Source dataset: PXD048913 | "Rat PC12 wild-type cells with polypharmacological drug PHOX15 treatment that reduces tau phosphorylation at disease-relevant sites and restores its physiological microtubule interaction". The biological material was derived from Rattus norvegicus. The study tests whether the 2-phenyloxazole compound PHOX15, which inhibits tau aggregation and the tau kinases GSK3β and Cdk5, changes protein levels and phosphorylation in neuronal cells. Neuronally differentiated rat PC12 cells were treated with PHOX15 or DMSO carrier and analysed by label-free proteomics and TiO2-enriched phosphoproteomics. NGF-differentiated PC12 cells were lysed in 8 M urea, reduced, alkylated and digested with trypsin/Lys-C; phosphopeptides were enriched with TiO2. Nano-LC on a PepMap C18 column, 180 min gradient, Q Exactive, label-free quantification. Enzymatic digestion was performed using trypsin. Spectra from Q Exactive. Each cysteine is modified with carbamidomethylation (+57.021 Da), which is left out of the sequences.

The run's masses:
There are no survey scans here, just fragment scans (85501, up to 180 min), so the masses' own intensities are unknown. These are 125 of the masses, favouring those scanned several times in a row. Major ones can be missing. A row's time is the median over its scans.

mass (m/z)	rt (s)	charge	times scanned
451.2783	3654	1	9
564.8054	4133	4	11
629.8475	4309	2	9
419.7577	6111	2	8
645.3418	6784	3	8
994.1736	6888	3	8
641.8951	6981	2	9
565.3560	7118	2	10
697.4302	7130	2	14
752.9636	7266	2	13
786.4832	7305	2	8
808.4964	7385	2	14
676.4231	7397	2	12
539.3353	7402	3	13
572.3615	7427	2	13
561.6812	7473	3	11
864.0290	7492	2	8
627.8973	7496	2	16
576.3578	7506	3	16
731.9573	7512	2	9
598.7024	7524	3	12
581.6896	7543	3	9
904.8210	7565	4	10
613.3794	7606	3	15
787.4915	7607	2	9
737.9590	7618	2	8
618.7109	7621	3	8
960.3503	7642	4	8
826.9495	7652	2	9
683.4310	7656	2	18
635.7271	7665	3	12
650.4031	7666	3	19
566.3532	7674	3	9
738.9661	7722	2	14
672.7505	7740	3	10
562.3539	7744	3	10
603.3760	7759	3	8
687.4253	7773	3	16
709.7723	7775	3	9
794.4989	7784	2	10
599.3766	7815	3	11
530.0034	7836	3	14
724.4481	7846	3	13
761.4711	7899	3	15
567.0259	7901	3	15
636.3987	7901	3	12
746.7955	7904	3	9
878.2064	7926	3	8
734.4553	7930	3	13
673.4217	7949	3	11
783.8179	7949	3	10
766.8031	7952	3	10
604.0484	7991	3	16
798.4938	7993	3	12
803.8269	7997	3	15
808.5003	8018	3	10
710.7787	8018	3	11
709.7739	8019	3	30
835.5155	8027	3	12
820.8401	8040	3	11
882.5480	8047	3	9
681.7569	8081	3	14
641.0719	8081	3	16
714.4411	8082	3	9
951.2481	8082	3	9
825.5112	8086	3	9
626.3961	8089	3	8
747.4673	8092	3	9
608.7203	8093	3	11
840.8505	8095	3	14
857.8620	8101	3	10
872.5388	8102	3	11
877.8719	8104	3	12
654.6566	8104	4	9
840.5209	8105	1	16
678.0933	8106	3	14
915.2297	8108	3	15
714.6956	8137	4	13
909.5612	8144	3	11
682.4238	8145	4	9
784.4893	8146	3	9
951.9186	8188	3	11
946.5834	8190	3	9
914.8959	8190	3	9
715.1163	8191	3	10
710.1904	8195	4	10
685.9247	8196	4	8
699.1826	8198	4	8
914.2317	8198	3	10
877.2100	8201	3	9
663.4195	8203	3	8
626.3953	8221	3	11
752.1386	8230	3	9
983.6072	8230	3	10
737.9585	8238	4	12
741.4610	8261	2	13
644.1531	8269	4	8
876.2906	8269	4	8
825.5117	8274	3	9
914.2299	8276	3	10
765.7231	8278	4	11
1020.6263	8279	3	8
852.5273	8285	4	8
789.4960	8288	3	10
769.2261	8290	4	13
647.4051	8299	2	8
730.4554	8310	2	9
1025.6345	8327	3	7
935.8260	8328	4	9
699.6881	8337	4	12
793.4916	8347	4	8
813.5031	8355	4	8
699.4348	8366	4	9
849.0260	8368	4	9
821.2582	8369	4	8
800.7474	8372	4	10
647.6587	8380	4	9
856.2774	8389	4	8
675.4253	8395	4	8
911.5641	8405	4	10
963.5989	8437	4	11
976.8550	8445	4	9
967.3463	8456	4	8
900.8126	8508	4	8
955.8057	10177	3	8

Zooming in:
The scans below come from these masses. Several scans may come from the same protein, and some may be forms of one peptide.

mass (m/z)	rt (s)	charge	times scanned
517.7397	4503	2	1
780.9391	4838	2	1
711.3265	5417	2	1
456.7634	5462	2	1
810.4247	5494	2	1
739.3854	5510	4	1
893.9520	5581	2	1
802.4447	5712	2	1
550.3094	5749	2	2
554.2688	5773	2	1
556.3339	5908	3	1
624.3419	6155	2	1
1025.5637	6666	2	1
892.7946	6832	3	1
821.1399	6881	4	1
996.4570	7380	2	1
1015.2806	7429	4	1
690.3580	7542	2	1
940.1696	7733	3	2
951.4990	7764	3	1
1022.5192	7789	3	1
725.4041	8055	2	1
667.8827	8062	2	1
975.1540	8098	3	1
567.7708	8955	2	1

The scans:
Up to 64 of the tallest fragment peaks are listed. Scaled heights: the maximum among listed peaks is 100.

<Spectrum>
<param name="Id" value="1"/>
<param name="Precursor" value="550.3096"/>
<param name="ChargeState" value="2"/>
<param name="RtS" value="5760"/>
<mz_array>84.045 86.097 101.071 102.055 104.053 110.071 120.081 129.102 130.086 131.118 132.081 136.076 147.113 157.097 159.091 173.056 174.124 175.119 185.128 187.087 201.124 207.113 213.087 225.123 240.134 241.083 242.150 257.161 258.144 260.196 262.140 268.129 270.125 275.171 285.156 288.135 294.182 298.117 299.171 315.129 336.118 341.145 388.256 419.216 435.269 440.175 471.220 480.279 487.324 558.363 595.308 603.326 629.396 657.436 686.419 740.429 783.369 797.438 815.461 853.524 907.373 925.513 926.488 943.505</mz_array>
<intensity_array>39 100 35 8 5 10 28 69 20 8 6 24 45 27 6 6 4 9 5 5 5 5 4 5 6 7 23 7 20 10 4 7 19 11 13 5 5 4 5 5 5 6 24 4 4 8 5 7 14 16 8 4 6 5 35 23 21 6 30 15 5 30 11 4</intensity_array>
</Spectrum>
Peak identities:
- y1 +R, 175.119
- y6, 686.419
- y7 +E, 815.461
- b2 +GV, 157.097
- b4 +AG, 285.156
- y9-NH3, 926.488
- a2, 129.102
- a4, 257.161
- imm E-H2O, 84.045
- imm L/I, 86.097
- imm E, 102.055
Candidate sequences: {"GVAGESLLTPR": "80%", "VGSGLNPSIQK": "5%"}
The evidence is split between these peptides.
Source protein: Phospholipase ABHD3 (Abhd3, D4A3D4), if the peptide is right

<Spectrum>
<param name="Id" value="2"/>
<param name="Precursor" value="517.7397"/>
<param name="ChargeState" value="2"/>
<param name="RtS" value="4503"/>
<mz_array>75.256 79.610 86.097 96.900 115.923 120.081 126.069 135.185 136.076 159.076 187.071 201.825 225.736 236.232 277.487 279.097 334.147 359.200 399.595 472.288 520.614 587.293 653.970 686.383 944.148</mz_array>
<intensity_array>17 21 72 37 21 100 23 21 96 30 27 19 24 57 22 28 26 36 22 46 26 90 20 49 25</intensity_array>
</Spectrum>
Peak identities:
- y3 +PSR, 359.200
- y5 +PM, 587.293
- b2 +AD, 187.071
- a2, 159.076
- imm F, 120.081
Candidate sequences: {"ADFNPMPSR": "90%"}
Source protein: Nischarin (Nisch, Q4G017)

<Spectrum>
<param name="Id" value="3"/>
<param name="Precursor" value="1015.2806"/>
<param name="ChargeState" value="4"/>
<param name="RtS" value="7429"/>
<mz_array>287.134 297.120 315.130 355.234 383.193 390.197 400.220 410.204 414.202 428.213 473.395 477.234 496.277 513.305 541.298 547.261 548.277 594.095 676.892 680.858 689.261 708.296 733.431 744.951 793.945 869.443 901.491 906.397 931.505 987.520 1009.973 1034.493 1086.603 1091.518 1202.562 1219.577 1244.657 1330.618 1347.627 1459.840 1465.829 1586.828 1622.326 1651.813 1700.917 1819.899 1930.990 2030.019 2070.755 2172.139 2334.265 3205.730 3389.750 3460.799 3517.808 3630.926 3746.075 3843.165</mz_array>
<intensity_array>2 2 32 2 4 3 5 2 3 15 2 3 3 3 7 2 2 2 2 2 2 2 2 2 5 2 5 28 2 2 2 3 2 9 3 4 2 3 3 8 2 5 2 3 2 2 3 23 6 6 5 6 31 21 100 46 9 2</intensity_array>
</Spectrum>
Peak identities:
- y4, 390.197
- y5 +S, 477.234
- y6 +A, 548.277
- y7 +C, 708.296
- y9 +PT, 906.397
- y10 +K, 1034.493
- y11 +G, 1091.518
- y12 +Q, 1219.577
- y13 +Q, 1347.627
- y31, 3389.750
- y32 +A, 3460.799
- y33 +G, 3517.808
- y34 +L, 3630.926
- b3 +GEQ, 315.130
- b4 +L, 428.213
- b5 +L, 541.298
- y12-NH3, 1202.562
- y13-NH3, 1330.618
- b3-H2O, 297.120
- b4-H2O, 410.204
- a3, 287.134
- a4, 400.220
- a5, 513.305
- QLL internal, 355.234
Candidate sequences: {"GEQLLGAGEVFAIRPLQLYAITEQLQQGKPTCASGDAK": "90%"}
Source protein: Nischarin (Nisch, Q4G017)

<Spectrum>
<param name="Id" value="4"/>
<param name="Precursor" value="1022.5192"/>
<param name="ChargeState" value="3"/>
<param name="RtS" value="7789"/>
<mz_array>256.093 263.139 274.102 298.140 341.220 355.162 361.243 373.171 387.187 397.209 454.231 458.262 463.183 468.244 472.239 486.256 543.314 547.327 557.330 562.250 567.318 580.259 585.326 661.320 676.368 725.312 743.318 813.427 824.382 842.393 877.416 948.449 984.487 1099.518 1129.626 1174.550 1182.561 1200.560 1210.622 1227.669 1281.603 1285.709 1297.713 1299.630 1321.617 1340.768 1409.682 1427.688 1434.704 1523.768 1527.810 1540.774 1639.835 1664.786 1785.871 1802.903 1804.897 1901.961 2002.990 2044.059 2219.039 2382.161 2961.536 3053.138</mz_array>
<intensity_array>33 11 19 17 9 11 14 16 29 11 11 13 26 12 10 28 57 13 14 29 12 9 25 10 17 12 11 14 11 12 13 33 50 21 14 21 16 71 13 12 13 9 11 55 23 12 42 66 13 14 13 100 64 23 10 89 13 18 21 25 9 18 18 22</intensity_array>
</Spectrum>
Peak identities:
- y3 +TIK, 361.243
- y4 +W, 547.327
- y5 +E, 676.368
- y6 +H, 813.427
- y8 +GN, 984.487
- y9 +D, 1099.518
- y10 +T, 1200.560
- y11 +V, 1299.630
- y12 +Q, 1427.688
- y13 +I, 1540.774
- y14 +V, 1639.835
- y15 +Y, 1802.903
- y16 +V, 1901.961
- y20, 2382.161
- b5, 472.239
- b6 +L, 585.326
- y10-H2O, 1182.561
- y11-H2O, 1281.603
- y12-H2O, 1409.682
- y15-NH3, 1785.871
- b5-H2O, 454.231
- b6-H2O, 567.318
- a6, 557.330
- GSE-H2O internal, 256.093
- VY internal, 263.139
- GSE internal, 274.102
- VIQ internal, 341.220
- VGSE internal, 373.171
- GSEL internal, 387.187
Candidate sequences: {"VVGSELVDTYTVYVIQVTDGNHEWTIK": "99%"}
Source protein: Nischarin (Nisch, Q4G017)

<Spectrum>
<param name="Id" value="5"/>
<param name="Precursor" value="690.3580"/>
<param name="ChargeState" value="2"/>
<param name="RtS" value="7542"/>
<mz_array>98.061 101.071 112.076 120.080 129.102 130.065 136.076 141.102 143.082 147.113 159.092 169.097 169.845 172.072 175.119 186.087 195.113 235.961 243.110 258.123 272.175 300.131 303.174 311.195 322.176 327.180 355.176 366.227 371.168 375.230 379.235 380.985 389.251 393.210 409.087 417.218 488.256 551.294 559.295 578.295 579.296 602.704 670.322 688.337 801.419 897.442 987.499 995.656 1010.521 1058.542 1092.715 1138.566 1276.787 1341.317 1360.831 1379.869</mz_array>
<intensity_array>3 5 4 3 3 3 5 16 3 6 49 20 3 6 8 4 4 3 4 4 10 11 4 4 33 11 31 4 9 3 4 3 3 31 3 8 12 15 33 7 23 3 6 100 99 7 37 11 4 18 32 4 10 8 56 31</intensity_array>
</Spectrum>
Peak identities:
- y1 +R, 175.119
- y2 +Q, 303.174
- y3 +N, 417.218
- y4 +A, 488.256
- y5 +A, 559.295
- y6 +E, 688.337
- y7 +I, 801.419
- y8 +W, 987.499
- y9 +A, 1058.542
- y10++ +P, 578.295
- b3 +[Gln->pyro-Glu]-QLP, 322.176
- b4 +A, 393.210
- b5 +W, 579.296
- y6-H2O, 670.322
- y10-NH3, 1138.566
- a5, 551.294
- PA-CO internal, 141.102
- AA internal, 143.082
- PA internal, 169.097
- AN internal, 186.087
- NQ internal, 243.110
- AW internal, 258.123
- PAW internal, 355.176
- imm Q, 101.071
- imm W, 159.092
Candidate sequences: {"[Gln->pyro-Glu]-QLPAWIEAANQR": "99%"}
Source protein: Nischarin (Nisch, Q4G017)

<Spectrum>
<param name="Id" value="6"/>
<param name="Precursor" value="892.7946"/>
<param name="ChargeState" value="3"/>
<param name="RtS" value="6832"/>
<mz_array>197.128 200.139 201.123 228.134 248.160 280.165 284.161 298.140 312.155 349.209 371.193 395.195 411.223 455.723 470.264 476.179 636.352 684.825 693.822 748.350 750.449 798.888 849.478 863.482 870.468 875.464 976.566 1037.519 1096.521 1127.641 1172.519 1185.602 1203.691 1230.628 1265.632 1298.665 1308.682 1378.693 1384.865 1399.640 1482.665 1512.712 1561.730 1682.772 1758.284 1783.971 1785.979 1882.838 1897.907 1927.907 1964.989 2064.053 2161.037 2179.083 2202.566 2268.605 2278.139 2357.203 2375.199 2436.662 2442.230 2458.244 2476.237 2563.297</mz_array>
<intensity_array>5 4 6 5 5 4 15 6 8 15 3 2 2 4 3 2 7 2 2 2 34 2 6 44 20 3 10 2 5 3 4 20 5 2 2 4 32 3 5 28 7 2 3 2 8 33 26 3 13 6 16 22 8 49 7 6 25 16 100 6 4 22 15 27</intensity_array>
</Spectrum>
Peak identities:
- y2 +TK, 248.160
- y3 +T, 349.209
- y6 +SSI, 636.352
- y8 +IN, 863.482
- y9 +I, 976.566
- y11 +LN, 1203.691
- y17, 1964.989
- y18 +V, 2064.053
- y19 +D, 2179.083
- y20 +V, 2278.139
- y21 +P, 2375.199
- y22 +T, 2476.237
- y23 +S, 2563.297
- b2 +IS, 201.123
- b23++, 1265.632
- y21-H2O, 2357.203
- y22-H2O, 2458.244
- b3-H2O, 284.161
- PV internal, 197.128
- LN-CO internal, 200.139
- LN internal, 228.134
- PVD internal, 312.155
- PVDV internal, 411.223
Candidate sequences: {"ISTPVDVNNRDMMLNIINSSITTK": "99%"}
Source protein: T-complex protein 1 subunit gamma (Cct3, Q6P502)

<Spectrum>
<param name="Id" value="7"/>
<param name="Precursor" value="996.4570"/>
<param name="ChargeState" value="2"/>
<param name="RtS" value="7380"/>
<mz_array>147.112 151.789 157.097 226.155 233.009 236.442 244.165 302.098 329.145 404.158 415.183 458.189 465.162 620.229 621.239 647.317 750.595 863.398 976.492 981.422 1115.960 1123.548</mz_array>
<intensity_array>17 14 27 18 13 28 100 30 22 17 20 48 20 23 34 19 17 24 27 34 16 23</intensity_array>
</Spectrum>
Peak identities:
- y1 +K, 147.112
- y2 +P, 244.165
- y5 +CKD, 647.317
- y7 +TD, 863.398
- y8 +I, 976.492
- y9 +F, 1123.548
- b1 +[Carbamyl]-I, 157.097
- b3 +GD, 329.145
- b4 +E, 458.189
- y2-H2O, 226.155
- GDE internal, 302.098
- DCK internal, 404.158
- GDEY internal, 465.162
Candidate sequences: {"[Carbamyl]-IGDEYFTFITDCKDPK": "90%"}
Source protein: T-complex protein 1 subunit gamma (Cct3, Q6P502)

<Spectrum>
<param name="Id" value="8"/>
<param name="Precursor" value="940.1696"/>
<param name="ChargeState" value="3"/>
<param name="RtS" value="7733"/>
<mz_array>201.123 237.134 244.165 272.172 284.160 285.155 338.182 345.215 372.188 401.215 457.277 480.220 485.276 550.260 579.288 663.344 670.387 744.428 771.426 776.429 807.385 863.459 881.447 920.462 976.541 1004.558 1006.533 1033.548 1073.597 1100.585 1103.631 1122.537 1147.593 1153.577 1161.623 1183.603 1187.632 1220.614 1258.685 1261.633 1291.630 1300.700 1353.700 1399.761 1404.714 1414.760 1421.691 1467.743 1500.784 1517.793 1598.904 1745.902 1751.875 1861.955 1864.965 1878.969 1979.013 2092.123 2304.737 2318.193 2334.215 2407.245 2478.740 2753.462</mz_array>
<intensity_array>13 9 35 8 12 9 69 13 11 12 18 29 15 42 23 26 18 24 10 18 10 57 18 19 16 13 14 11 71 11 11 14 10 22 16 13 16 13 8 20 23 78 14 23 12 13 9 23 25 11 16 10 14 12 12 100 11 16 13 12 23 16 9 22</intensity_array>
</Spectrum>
Peak identities:
- y2 +YR, 338.182
- y4 +PD, 550.260
- y5 +I, 663.344
- y6 +I, 776.429
- y7 +S, 863.459
- y8 +L, 976.541
- y9 +P, 1073.597
- y10 +N, 1187.632
- y12 +LN, 1414.760
- y14 +AL, 1598.904
- y20, 2334.215
- b2 +SI, 201.123
- b4 +GN, 372.188
- b5 +L, 485.276
- b11, 1220.614
- b12 +A, 1291.630
- b13 +L, 1404.714
- b14 +L, 1517.793
- b16 +NN, 1745.902
- y23-H2O++, 1300.700
- b14-NH3, 1500.784
- a5, 457.277
- HV internal, 237.134
- IGN internal, 285.155
Candidate sequences: {"SIGNLPCLEHVALLNNPLSIIPDYR": "99%"}
Source protein: Nischarin (Nisch, Q4G017)

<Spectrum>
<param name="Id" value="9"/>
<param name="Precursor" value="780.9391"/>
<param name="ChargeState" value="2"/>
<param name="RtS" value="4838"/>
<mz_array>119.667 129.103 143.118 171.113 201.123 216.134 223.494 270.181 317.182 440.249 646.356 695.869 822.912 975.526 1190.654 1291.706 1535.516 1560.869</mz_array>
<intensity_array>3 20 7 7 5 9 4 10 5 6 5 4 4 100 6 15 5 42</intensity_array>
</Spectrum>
Peak identities:
- y9, 975.526
- y11 +SK, 1190.654
- y12 +T, 1291.706
- y12++, 646.356
- b2 +GL, 171.113
- b3 +V, 270.181
- b5-H2O, 440.249
- a2, 143.118
- prec, 1560.869
- VT internal, 201.123
- SK internal, 216.134
- TSK internal, 317.182
Candidate sequences: {"GLVTSKPTLATMSVR": "90%"}
Source protein: Nischarin (Nisch, Q4G017)

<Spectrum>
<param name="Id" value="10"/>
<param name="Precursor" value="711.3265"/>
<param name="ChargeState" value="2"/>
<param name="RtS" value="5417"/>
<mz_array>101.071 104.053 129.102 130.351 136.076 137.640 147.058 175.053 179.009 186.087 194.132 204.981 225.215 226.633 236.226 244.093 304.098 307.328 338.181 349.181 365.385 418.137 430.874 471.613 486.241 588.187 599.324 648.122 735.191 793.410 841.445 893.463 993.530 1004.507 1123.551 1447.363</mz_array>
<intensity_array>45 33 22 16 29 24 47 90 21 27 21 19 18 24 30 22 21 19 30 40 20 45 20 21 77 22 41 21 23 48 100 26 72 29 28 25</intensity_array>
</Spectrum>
Peak identities:
- y3 +SSR, 349.181
- y4 +H, 486.241
- y5 +I, 599.324
- y7 +EL, 841.445
- y8 +Y, 1004.507
- b1 +[Carbamyl]-M, 175.053
- b2 +E, 304.098
- b3 +N, 418.137
- a1, 147.058
- EN internal, 244.093
- IHS internal, 338.181
- imm M, 104.053
- imm Y, 136.076
Candidate sequences: {"[Carbamyl]-MENYELIHSSR": "90%"}
Source protein: Nischarin (Nisch, Q4G017)

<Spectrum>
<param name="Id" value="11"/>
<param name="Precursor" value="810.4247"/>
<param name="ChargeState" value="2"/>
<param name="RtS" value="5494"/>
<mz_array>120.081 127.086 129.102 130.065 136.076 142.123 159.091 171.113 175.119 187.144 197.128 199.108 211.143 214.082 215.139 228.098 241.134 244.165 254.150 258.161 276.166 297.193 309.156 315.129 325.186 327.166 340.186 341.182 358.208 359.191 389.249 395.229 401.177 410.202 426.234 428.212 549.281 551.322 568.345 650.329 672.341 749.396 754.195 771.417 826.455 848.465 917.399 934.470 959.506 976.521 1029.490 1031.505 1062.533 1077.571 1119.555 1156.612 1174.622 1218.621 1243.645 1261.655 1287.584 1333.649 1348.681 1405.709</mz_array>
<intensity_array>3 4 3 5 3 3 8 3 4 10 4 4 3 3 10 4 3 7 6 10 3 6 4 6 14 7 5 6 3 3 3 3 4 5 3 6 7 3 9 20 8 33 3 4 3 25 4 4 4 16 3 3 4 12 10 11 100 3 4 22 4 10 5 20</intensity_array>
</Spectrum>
Peak identities:
- y1 +R, 175.119
- y2 +T, 276.166
- y3 +L, 389.249
- y4 +C, 549.281
- y5 +T, 650.329
- y6 +V, 749.396
- y7 +V, 848.465
- y8 +Q, 976.521
- y9 +T, 1077.571
- y10 +P, 1174.622
- y11 +S, 1261.655
- y12 +S, 1348.681
- y13 +G, 1405.709
- b2 +LT, 215.139
- b4 +GS, 359.191
- y10-H2O, 1156.612
- y11-H2O, 1243.645
- b2-H2O, 197.128
- b3-H2O, 254.150
- b4-H2O, 341.182
- b5-H2O, 428.212
- a2, 187.144
- a3, 244.165
- PT-CO internal, 171.113
- PT internal, 199.108
- PTQ-H2O internal, 309.156
- PTQ internal, 327.166
- PTQV internal, 426.234
Candidate sequences: {"LTGSSPTQVVTCLTR": "99%"}
Source protein: Nischarin (Nisch, Q4G017)
Likely co-fragmented peptide: WVDVGGAYVGPTQNR [z=2] - y6 672.341, y8 934.470, y10 1062.533, y11 1119.555, y12 1218.621, y13 1333.649

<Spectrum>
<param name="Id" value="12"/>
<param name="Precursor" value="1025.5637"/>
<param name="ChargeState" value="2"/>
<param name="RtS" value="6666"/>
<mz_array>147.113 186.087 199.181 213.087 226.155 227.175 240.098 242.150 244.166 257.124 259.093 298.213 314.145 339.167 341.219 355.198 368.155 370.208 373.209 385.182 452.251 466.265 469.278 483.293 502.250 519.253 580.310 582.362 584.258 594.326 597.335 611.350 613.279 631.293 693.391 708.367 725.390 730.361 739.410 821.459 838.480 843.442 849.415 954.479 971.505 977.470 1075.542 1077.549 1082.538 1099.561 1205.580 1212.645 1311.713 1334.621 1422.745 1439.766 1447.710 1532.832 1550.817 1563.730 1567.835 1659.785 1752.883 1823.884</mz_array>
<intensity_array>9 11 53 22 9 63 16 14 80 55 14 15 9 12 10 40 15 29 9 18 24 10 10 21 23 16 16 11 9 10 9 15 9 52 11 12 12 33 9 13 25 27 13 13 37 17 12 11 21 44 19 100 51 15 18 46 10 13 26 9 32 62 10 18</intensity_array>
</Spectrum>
Peak identities:
- y1 +K, 147.113
- y2 +P, 244.166
- y3 +E, 373.209
- y4 +E, 502.250
- y5 +E, 631.293
- y6 +V, 730.361
- y7 +L, 843.442
- y8 +Q, 971.505
- y9 +Q, 1099.561
- y10 +L, 1212.645
- y11 +V, 1311.713
- y12 +Q, 1439.766
- y13 +Q, 1567.835
- b2 +LL, 227.175
- b3 +A, 298.213
- b5 +GQ, 483.293
- b6 +Q, 611.350
- b7 +Q, 739.410
- b8 +V, 838.480
- y2-H2O, 226.155
- y3-H2O, 355.198
- y5-H2O, 613.279
- y8-NH3, 954.479
- y9-NH3, 1082.538
- y12-NH3, 1422.745
- y13-NH3, 1550.817
- b5-NH3, 466.265
- b6-NH3, 594.326
- b8-NH3, 821.459
- a2, 199.181
- GQ internal, 186.087
- LQ internal, 242.150
- QQ internal, 257.124
- EE internal, 259.093
- GQQ internal, 314.145
- QVL internal, 341.219
- LQQ internal, 370.208
- QQQ internal, 385.182
- QQVL internal, 469.278
Candidate sequences: {"LLAGQQQVLQQLVEEEPK": "99%"}
Source protein: 1-phosphatidylinositol 4,5-bisphosphate phosphodiesterase beta-3 (Plcb3, Q99JE6)

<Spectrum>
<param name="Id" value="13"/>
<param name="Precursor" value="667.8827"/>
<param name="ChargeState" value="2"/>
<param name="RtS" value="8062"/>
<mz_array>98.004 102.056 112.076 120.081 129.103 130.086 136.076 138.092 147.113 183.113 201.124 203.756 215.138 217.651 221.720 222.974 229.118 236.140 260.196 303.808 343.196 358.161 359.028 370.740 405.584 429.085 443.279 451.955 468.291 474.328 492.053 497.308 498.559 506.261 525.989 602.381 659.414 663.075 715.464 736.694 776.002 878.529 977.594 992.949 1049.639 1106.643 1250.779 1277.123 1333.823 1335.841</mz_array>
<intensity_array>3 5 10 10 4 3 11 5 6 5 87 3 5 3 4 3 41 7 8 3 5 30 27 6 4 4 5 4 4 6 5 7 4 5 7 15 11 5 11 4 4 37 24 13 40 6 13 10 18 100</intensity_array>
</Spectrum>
Peak identities:
- y1 +K, 147.113
- y2 +L, 260.196
- y4 +TL, 474.328
- y5 +Q, 602.381
- y6 +L, 715.464
- y7 +Y, 878.529
- y8 +V, 977.594
- y9 +E, 1106.643
- b2 +DL, 229.118
- b3 +E, 358.161
- y1-H2O, 129.103
- y1-NH3, 130.086
- a2, 201.124
- TL internal, 215.138
- LQT internal, 343.196
- YLQT internal, 506.261
- imm E, 102.056
- imm Y, 136.076
Candidate sequences: {"DLEVYLQTLLK": "99%"}
Source protein: Nischarin (Nisch, Q4G017)

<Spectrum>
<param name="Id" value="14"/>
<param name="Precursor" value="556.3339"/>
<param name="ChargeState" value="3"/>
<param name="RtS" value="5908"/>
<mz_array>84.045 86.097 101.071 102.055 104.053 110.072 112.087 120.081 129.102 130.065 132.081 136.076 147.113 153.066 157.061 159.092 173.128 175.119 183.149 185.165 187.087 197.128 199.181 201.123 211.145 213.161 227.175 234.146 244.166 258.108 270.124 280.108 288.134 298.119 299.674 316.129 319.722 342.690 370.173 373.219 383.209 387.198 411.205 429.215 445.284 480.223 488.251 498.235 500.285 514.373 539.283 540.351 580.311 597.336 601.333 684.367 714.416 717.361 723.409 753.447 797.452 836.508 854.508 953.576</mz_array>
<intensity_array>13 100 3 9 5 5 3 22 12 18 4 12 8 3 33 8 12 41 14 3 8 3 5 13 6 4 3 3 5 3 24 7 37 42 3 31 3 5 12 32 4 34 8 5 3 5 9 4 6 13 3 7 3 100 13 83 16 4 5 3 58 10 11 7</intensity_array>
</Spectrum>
Peak identities:
- y1 +R, 175.119
- y3 +PT, 373.219
- y4 +D, 488.251
- y5 +L, 601.333
- y6 +L, 714.416
- b2 +LS, 201.123
- b8, 854.508
- b9 +V, 953.576
- a2, 173.128
- imm L/I, 86.097
- imm R-NH3, 112.087
Candidate sequences: {"LSRVPLSTVLLDPTR": "99%"}
Source protein: Nischarin (Nisch, Q4G017)
Likely co-fragmented peptide: EWLSPLPDR [z=2] - b2 316.129, y3 387.198, b3 429.215, y4 500.285, y5 597.336, y6 684.367, y7 797.452

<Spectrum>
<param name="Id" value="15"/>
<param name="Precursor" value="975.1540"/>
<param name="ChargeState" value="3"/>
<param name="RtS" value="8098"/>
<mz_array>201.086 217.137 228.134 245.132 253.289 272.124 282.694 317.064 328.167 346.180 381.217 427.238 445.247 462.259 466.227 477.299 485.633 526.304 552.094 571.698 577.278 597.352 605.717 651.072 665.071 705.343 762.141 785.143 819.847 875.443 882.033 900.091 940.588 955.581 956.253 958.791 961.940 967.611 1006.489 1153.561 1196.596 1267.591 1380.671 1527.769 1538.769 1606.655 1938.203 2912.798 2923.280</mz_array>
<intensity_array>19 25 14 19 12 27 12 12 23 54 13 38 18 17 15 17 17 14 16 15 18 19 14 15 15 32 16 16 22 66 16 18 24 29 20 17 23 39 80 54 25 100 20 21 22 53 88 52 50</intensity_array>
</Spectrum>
Peak identities:
- y4, 462.259
- y5 +D, 577.278
- y6 +Q, 705.343
- y8 +AV, 875.443
- y9 +M, 1006.489
- y10 +F, 1153.561
- y11 +N, 1267.591
- y12 +L, 1380.671
- y13 +F, 1527.769
- b2 +LM, 245.132
- b3 +T, 346.180
- b4 +V, 445.247
- b3-H2O, 328.167
- b4-H2O, 427.238
- b5-H2O, 526.304
- b6-H2O, 597.352
- a2, 217.137
- LN internal, 228.134
Candidate sequences: {"LMTVVAGPDPVNTTFLNFMAVQDDTVK": "90%"}
Source protein: 1-phosphatidylinositol 4,5-bisphosphate phosphodiesterase beta-3 (Plcb3, Q99JE6)

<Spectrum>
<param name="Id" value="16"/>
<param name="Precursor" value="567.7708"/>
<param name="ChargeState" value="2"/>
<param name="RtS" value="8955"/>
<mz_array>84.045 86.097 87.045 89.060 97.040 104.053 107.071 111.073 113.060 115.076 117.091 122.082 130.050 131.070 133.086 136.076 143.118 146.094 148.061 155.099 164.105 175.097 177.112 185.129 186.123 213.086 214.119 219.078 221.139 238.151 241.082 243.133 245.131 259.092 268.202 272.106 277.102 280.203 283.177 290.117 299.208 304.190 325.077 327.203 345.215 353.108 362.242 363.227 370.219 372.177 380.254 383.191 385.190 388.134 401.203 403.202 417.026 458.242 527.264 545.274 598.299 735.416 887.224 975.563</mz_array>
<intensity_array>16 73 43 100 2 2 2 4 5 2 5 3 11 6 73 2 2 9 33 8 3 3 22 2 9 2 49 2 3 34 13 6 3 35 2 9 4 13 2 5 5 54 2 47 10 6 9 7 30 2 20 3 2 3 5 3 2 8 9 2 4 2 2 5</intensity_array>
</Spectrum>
Peak identities:
- y1 +E, 148.061
- y2 +E, 277.102
- b2 +[Carbamyl]-GI, 214.119
- b3 +L, 327.203
- b4 +M, 458.242
- b5 +S, 545.274
- y1-H2O, 130.050
- y2-H2O, 259.092
- y3-H2O, 388.134
- b5-H2O, 527.264
- b6-H2O, 598.299
- a2, 186.123
- a3, 299.208
- MSA-H2O internal, 272.106
- MSA internal, 290.117
- LEE internal, 372.177
- SALE internal, 401.203
- LMSA internal, 403.202
- imm E-H2O, 84.045
- imm L/I, 86.097
- imm M, 104.053
Candidate sequences: {"[Carbamyl]-GILMSALEEE": "90%"}
Source protein: Phosphatidate cytidylyltransferase 2 (Cds2, Q91XU8)

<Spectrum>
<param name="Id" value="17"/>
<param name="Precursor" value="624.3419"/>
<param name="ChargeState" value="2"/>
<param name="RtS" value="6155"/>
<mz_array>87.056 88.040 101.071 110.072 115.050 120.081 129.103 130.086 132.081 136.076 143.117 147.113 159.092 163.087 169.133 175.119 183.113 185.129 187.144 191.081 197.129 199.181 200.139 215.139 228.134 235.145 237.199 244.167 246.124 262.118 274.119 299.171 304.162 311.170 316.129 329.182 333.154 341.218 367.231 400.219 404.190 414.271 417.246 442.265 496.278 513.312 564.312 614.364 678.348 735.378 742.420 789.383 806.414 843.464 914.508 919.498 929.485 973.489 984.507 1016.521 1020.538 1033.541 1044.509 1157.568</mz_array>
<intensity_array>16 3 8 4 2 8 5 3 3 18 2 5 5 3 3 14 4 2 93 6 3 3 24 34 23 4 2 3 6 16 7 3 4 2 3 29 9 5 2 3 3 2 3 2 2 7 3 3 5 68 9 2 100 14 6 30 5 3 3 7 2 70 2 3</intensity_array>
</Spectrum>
Peak identities:
- y1 +R, 175.119
- y2 +E, 304.162
- y3 +L, 417.246
- y4 +F, 564.312
- y6 +GN, 735.378
- y7 +A, 806.414
- y8 +L, 919.498
- y9 +N, 1033.541
- b2 +TL, 215.139
- b3 +N, 329.182
- b4 +L, 442.265
- y3-NH3, 400.219
- y7-NH3, 789.383
- y9-NH3, 1016.521
- b2-H2O, 197.129
- b3-H2O, 311.170
- b5-NH3, 496.278
- a2, 187.144
- a4, 414.271
- LA internal, 185.129
- LN-CO internal, 200.139
- LN internal, 228.134
- NF internal, 262.118
- NLA internal, 299.171
- LNL internal, 341.218
- imm N, 87.056
- imm F, 120.081
Candidate sequences: {"TLNLAGNFLER": "99%"}
Source protein: Nischarin (Nisch, Q4G017)

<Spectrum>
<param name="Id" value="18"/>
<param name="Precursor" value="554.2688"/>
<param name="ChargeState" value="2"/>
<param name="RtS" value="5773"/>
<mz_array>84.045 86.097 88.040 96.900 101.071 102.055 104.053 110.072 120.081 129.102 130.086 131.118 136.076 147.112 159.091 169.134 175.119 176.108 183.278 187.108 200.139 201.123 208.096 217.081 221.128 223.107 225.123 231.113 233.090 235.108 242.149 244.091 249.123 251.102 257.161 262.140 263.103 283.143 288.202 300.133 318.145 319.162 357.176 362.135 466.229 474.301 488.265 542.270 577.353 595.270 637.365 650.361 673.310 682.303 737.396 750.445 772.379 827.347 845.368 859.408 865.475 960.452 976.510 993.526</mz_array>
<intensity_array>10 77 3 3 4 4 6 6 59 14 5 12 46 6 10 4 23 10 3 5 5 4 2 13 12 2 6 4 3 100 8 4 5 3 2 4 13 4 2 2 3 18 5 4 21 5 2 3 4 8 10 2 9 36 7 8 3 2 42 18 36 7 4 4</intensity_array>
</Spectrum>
Peak identities:
- y1 +R, 175.119
- y4 +FGY, 542.270
- y5 +M, 673.310
- y6 +V, 772.379
- y7 +S, 859.408
- y8 +T, 960.452
- b2 +FT, 249.123
- b2-H2O, 231.113
- b3-H2O, 318.145
- a2, 221.128
- imm M, 104.053
- imm F, 120.081
- imm Y, 136.076
Candidate sequences: {"FTSVMFGYR": "99%"}
Source protein: Phospholipase ABHD3 (Abhd3, D4A3D4)
Likely co-fragmented peptide: DFYSEFGDK [z=2] - y1 147.112, y2 262.140, b2 263.103, y3 319.162, y4 466.229, y5 595.270, y6 682.303, y7 845.368

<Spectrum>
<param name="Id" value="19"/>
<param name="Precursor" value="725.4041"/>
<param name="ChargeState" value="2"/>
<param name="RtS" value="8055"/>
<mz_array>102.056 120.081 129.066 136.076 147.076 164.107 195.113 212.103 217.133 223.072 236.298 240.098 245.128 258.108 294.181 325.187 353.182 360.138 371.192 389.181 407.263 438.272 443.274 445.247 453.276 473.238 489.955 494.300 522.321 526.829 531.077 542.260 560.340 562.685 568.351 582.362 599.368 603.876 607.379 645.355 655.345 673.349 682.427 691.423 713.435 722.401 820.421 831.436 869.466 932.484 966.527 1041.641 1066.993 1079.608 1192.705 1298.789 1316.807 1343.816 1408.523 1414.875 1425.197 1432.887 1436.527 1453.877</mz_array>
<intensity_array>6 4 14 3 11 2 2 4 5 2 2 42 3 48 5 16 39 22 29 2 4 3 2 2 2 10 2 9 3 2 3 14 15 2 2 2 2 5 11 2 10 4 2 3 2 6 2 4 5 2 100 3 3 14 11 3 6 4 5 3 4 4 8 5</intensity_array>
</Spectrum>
Peak identities:
- y2 +FK, 294.181
- y3 +I, 407.263
- y4 +S, 494.300
- y5 +L, 607.379
- y6 +D, 722.401
- y7 +F, 869.466
- y8 +P, 966.527
- y9 +L, 1079.608
- y10 +L, 1192.705
- b2 +EQ, 258.108
- b3 +L, 371.192
- b2-H2O, 240.098
- b3-H2O, 353.182
- a1, 102.056
- PF-CO internal, 217.133
- PF internal, 245.128
- LPFD internal, 473.238
- PFDLSI internal, 673.349
- imm F, 120.081
Candidate sequences: {"EQLLPFDLSIFK": "99%"}
Source protein: Nischarin (Nisch, Q4G017)

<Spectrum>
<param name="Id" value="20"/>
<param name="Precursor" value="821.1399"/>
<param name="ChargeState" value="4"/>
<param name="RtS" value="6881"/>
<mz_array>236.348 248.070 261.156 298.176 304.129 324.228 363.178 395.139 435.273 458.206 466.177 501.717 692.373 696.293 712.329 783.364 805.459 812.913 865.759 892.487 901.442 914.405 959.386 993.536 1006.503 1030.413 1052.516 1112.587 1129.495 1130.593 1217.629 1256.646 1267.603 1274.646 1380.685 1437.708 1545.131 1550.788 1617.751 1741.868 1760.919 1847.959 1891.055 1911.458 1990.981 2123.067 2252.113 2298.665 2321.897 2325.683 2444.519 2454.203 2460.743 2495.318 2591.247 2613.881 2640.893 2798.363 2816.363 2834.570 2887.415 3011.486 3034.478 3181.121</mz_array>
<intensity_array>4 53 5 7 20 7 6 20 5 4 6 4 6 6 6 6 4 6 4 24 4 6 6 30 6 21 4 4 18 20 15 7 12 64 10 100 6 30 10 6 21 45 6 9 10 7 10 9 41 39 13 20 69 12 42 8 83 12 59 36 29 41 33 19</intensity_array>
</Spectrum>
Peak identities:
- y3 +FLR, 435.273
- y5 +QE, 692.373
- y6 +L, 805.459
- y7 +S, 892.487
- y8 +T, 993.536
- y9 +H, 1130.593
- y10 +S, 1217.629
- y11 +G, 1274.646
- y12 +Y, 1437.708
- y13 +L, 1550.788
- y15 +PI, 1760.919
- y16 +S, 1847.959
- y19 +MLC, 2252.113
- y21 +MA, 2454.203
- y22 +H, 2591.247
- y24 +PQ, 2816.363
- y25 +A, 2887.415
- y26 +F, 3034.478
- b2 +SC, 248.070
- b3 +F, 395.139
- b4 +A, 466.177
- b8, 959.386
- b9 +A, 1030.413
- y9-H2O, 1112.587
- y11-H2O, 1256.646
- y17-NH3, 1990.981
- y18-NH3++, 1052.516
- y24-H2O, 2798.363
- b16-NH3++, 914.405
- SPI internal, 298.176
- PIL internal, 324.228
- PQH internal, 363.178
- LCSP internal, 458.206
- PQHMAM internal, 696.293
Candidate sequences: {"SCFAPQHMAMLCSPILYGSHTSLQEFLR": "99%"}
Source protein: Nischarin (Nisch, Q4G017)

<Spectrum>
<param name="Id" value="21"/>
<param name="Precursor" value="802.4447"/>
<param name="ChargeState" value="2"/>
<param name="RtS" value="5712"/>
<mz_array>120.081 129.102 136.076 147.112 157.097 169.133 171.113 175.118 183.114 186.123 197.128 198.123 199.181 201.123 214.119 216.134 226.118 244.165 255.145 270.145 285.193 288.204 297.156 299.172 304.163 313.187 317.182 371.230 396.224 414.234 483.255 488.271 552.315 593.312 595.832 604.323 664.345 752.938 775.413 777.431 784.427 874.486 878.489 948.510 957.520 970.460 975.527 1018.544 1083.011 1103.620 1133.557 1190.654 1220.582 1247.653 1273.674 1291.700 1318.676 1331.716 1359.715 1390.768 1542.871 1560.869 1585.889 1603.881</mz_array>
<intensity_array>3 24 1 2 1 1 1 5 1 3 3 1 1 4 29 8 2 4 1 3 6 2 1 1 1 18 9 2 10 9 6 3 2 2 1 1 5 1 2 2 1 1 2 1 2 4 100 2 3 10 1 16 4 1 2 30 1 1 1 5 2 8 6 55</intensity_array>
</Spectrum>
Compared with scan 9, this peptide measures about 43.01 Da heavier. Recurring here: scan 9's y9, y11 and y12. Shifted by that mass: scan 9's b2 to 214.119, b3 to 313.187.
Peak identities:
- y1 +R, 175.118
- y5, 593.312
- y6 +A, 664.345
- y7 +L, 777.431
- y8 +T, 878.489
- y9 +P, 975.527
- y9++, 488.271
- y10 +K, 1103.620
- y10++, 552.315
- y11 +S, 1190.654
- y11++, 595.832
- y12 +T, 1291.700
- y13 +V, 1390.768
- b2 +[Carbamyl]-GL, 214.119
- b3 +V, 313.187
- b4 +T, 414.234
- y9-H2O, 957.520
- y12-H2O, 1273.674
- b4-H2O, 396.224
- b5-H2O, 483.255
- a2, 186.123
- a3, 285.193
- prec, 1603.881
- VT-H2O internal, 183.114
- SK-H2O internal, 198.123
- VT internal, 201.123
- SK internal, 216.134
- TSK-H2O internal, 299.172
- TSK internal, 317.182
Candidate sequences: {"[Carbamyl]-GLVTSKPTLATMSVR": "85%"}
Source protein: Nischarin (Nisch, Q4G017)

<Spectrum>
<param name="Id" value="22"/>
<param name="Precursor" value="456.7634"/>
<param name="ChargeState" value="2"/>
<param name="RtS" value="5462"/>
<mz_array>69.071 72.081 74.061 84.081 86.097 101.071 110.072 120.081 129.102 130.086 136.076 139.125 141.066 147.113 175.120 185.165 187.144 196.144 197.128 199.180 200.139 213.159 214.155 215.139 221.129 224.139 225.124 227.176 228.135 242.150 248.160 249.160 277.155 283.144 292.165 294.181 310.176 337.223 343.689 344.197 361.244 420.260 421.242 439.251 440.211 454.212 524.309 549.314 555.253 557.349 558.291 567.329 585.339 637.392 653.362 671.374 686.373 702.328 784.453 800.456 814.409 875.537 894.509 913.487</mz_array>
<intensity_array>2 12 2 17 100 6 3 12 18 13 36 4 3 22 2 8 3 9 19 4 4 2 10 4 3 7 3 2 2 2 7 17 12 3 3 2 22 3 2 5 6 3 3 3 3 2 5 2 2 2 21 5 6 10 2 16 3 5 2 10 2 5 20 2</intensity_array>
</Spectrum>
Peak identities:
- y1 +K, 147.113
- y2 +Y, 310.176
- y4 +TF, 558.291
- y5 +L, 671.374
- y6 +L, 784.453
- b2 +QL, 242.150
- y1-H2O, 129.102
- y1-NH3, 130.086
- y2-H2O, 292.165
- y5-H2O, 653.362
- b2-H2O, 224.139
- b2-NH3, 225.124
- b3-H2O, 337.223
- b4-NH3, 439.251
- b5-H2O, 585.339
- a1, 101.071
- a2, 214.155
- LT-CO internal, 187.144
- LT-H2O internal, 197.128
- LL-CO internal, 199.180
- LT internal, 215.139
- LL internal, 227.176
- imm T, 74.061
- imm K-NH3, 84.081
- imm L/I, 86.097
- imm F, 120.081
- imm Y, 136.076
Candidate sequences: {"QLLTFYK": "99%"}
Source protein: Nischarin (Nisch, Q4G017)
Likely co-fragmented peptide: IYLYLTK [z=2] - y2 248.160, b2 277.155, y3 361.244, y4 524.309, y5 637.392, y6 800.456

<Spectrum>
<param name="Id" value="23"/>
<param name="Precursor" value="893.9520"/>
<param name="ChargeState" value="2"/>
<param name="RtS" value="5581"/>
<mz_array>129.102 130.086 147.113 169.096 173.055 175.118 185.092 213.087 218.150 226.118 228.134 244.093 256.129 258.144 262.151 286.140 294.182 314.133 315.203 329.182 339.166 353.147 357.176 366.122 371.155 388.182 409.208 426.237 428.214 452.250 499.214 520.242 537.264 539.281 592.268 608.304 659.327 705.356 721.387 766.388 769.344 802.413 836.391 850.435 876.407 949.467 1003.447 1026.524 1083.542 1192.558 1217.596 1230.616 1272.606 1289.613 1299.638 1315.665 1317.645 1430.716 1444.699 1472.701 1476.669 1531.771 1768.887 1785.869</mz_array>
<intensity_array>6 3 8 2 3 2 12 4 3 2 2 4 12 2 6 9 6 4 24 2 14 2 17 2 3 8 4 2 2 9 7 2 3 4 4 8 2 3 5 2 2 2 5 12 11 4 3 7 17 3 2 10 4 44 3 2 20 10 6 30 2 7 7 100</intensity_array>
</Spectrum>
Peak identities:
- y1 +K, 147.113
- y2 +A, 218.150
- y3 +P, 315.203
- y9, 1026.524
- y10 +G, 1083.542
- y11 +F, 1230.616
- y12 +S, 1317.645
- y12++, 659.327
- y13 +L, 1430.716
- y14 +T, 1531.771
- y14++, 766.388
- b2 +[Acetyl]-AA, 185.092
- b3 +A, 256.129
- b4 +T, 357.176
- b12, 1272.606
- b14 +AE, 1472.701
- y1-H2O, 129.102
- y1-NH3, 130.086
- y4-H2O, 426.237
- y12-H2O, 1299.638
- b4-H2O, 339.166
- b5-H2O, 452.250
- b6-H2O, 539.281
- a3, 228.134
- a4, 329.182
- a14, 1444.699
- PA internal, 169.096
Candidate sequences: {"[Acetyl]-AAATLSFGPEREAEPAK": "99%"}
Source protein: Nischarin (Nisch, Q4G017)
Likely co-fragmented peptide: DPTGQPGGELMLGGTDSR [z=2] - y1 175.118, b2 213.087, y2 262.151, b3 314.133, b4 371.155, b5 499.214, y6 592.268, y7 705.356, y8 836.391, y12 1192.558, y13 1289.613

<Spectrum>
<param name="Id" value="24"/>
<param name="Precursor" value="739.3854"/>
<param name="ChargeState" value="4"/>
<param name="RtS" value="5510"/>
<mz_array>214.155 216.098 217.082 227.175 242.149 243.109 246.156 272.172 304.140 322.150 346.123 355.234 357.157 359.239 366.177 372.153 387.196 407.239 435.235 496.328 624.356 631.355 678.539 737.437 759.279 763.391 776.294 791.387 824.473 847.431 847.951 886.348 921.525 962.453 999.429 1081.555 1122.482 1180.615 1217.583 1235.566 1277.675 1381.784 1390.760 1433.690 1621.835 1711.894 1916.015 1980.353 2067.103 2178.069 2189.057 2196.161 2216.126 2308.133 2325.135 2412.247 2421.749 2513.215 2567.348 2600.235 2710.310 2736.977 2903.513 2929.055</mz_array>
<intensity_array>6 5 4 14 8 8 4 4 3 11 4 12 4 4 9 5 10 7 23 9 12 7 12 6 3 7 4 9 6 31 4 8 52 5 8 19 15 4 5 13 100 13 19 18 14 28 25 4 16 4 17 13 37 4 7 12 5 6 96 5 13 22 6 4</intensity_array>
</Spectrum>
Peak identities:
- y2 +AR, 246.156
- y3 +I, 359.239
- y5 +QH, 624.356
- y6 +L, 737.437
- y7 +S, 824.473
- y8 +P, 921.525
- y9 +C, 1081.555
- y10 +V, 1180.615
- y11 +P, 1277.675
- y12 +L, 1390.760
- y15 +PSH, 1711.894
- y18 +NQI, 2067.103
- b2 +LI, 227.175
- b3 +Q, 355.234
- y15-NH3++, 847.951
- y20-NH3, 2308.133
- y24-H2O, 2710.310
- QS internal, 216.098
- SE internal, 217.082
- NQ internal, 243.109
- PSH-H2O internal, 304.140
- PSH internal, 322.150
- SEE internal, 346.123
- PVC internal, 357.157
- ENQ internal, 372.153
- IPSH internal, 435.235
- PSHLPV internal, 631.355
Candidate sequences: {"LIQSTSEENQIPSHLPVCPSLQHIAR": "99%"}
Source protein: Nischarin (Nisch, Q4G017)
Likely co-fragmented peptide: QLICDPSYIPDR [z=2] - b2 242.149, y3 387.196, y7 847.431, y8 962.453, y9 1122.482, y10 1235.566

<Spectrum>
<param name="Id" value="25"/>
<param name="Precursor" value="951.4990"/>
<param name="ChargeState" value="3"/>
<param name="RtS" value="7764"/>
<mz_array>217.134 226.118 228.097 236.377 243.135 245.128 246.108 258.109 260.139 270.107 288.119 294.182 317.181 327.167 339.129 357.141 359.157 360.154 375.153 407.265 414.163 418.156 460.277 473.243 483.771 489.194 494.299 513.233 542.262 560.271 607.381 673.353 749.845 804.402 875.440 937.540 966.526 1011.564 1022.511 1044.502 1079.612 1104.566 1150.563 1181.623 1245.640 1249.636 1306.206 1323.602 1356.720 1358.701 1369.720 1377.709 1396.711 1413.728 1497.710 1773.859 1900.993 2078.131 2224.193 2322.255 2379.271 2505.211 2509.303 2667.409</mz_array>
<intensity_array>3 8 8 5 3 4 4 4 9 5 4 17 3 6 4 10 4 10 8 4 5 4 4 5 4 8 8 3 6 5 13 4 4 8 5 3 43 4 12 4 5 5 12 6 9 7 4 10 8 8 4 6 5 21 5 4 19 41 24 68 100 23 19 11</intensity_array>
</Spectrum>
Relative to scan 19, this peptide measures about 1402.68 Da heavier. Shared peaks include scan 19's y2, y3, y4, y5, y8 and y9. Shifted by that mass: scan 19's b3 to 1773.859 (b17 here).
Peak identities:
- y2 +FK, 294.182
- y3 +I, 407.265
- y4 +S, 494.299
- y5 +L, 607.381
- y8 +PFD, 966.526
- y8++, 483.771
- y9 +L, 1079.612
- y18, 2078.131
- y20 +PF, 2322.255
- y21 +G, 2379.271
- b17, 1773.859
- y21-NH3++, 1181.623
- y22-H2O++, 1245.640
- b3-H2O, 226.118
- b4-H2O, 327.167
- b6-H2O, 513.233
- PF-CO internal, 217.134
- SGT-H2O internal, 228.097
- PF internal, 245.128
- SGT internal, 246.108
- EQ internal, 258.109
- GTE-H2O internal, 270.107
- GTE internal, 288.119
- PFD internal, 360.154
- SGTE internal, 375.153
- LPFD internal, 473.243
- PFDLS internal, 560.271
- PFDLSI internal, 673.353
Candidate sequences: {"VSGTEGPFGTSNIREQLLPFDLSIFK": "90%"}
Source protein: Nischarin (Nisch, Q4G017)

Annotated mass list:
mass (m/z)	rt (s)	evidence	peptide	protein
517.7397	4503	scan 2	ADFNPMPSR	Nisch
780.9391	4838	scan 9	GLVTSKPTLATMSVR	Nisch
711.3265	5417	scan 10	[Carbamyl]-MENYELIHSSR	Nisch
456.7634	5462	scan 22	QLLTFYK	Nisch
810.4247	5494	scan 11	LTGSSPTQVVTCLTR	Nisch
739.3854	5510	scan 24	LIQSTSEENQIPSHLPVCPSLQHIAR	Nisch
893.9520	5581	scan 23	[Acetyl]-AAATLSFGPEREAEPAK	Nisch
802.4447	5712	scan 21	[Carbamyl]-GLVTSKPTLATMSVR	Nisch
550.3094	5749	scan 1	GVAGESLLTPR (uncertain)	Abhd3, if the peptide is right
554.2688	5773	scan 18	FTSVMFGYR	Abhd3
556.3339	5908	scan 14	LSRVPLSTVLLDPTR	Nisch
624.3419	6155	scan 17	TLNLAGNFLER	Nisch
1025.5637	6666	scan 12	LLAGQQQVLQQLVEEEPK	Plcb3
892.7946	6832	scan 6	ISTPVDVNNRDMMLNIINSSITTK	Cct3
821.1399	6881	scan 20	SCFAPQHMAMLCSPILYGSHTSLQEFLR	Nisch
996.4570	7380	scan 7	[Carbamyl]-IGDEYFTFITDCKDPK	Cct3
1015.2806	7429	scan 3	GEQLLGAGEVFAIRPLQLYAITEQLQQGKPTCASGDAK	Nisch
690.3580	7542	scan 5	[Gln->pyro-Glu]-QLPAWIEAANQR	Nisch
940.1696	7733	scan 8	SIGNLPCLEHVALLNNPLSIIPDYR	Nisch
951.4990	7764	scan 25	VSGTEGPFGTSNIREQLLPFDLSIFK	Nisch
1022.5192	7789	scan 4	VVGSELVDTYTVYVIQVTDGNHEWTIK	Nisch
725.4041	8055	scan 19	EQLLPFDLSIFK	Nisch
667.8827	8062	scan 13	DLEVYLQTLLK	Nisch
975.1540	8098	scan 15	LMTVVAGPDPVNTTFLNFMAVQDDTVK	Plcb3
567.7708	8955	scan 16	[Carbamyl]-GILMSALEEE	Cds2

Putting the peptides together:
- Scans 2, 3, 4, 5, 8, 9, 10, 11, 13, 14, 17, 19, 20, 21, 22, 23, 24 and 25: 17 peptides of Nischarin (Nisch, Q4G017). These scans cover residues 2-18, 22-48, 92-102, 138-175, 193-218, 235-249, 360-370, 398-422, 618-629, 807-841, 920-928, 941-955, 1109-1134, 1244-1258 and 1302-1312 of its 1502 residues.
- Scans 6 and 7: 2 peptides of T-complex protein 1 subunit gamma (Cct3, Q6P502). These scans cover residues 140-163 and 355-370 of its 545 residues.
- Scans 12 and 15: 2 peptides of 1-phosphatidylinositol 4,5-bisphosphate phosphodiesterase beta-3 (Plcb3, Q99JE6). These scans cover residues 103-129 and 1150-1167 of its 1234 residues.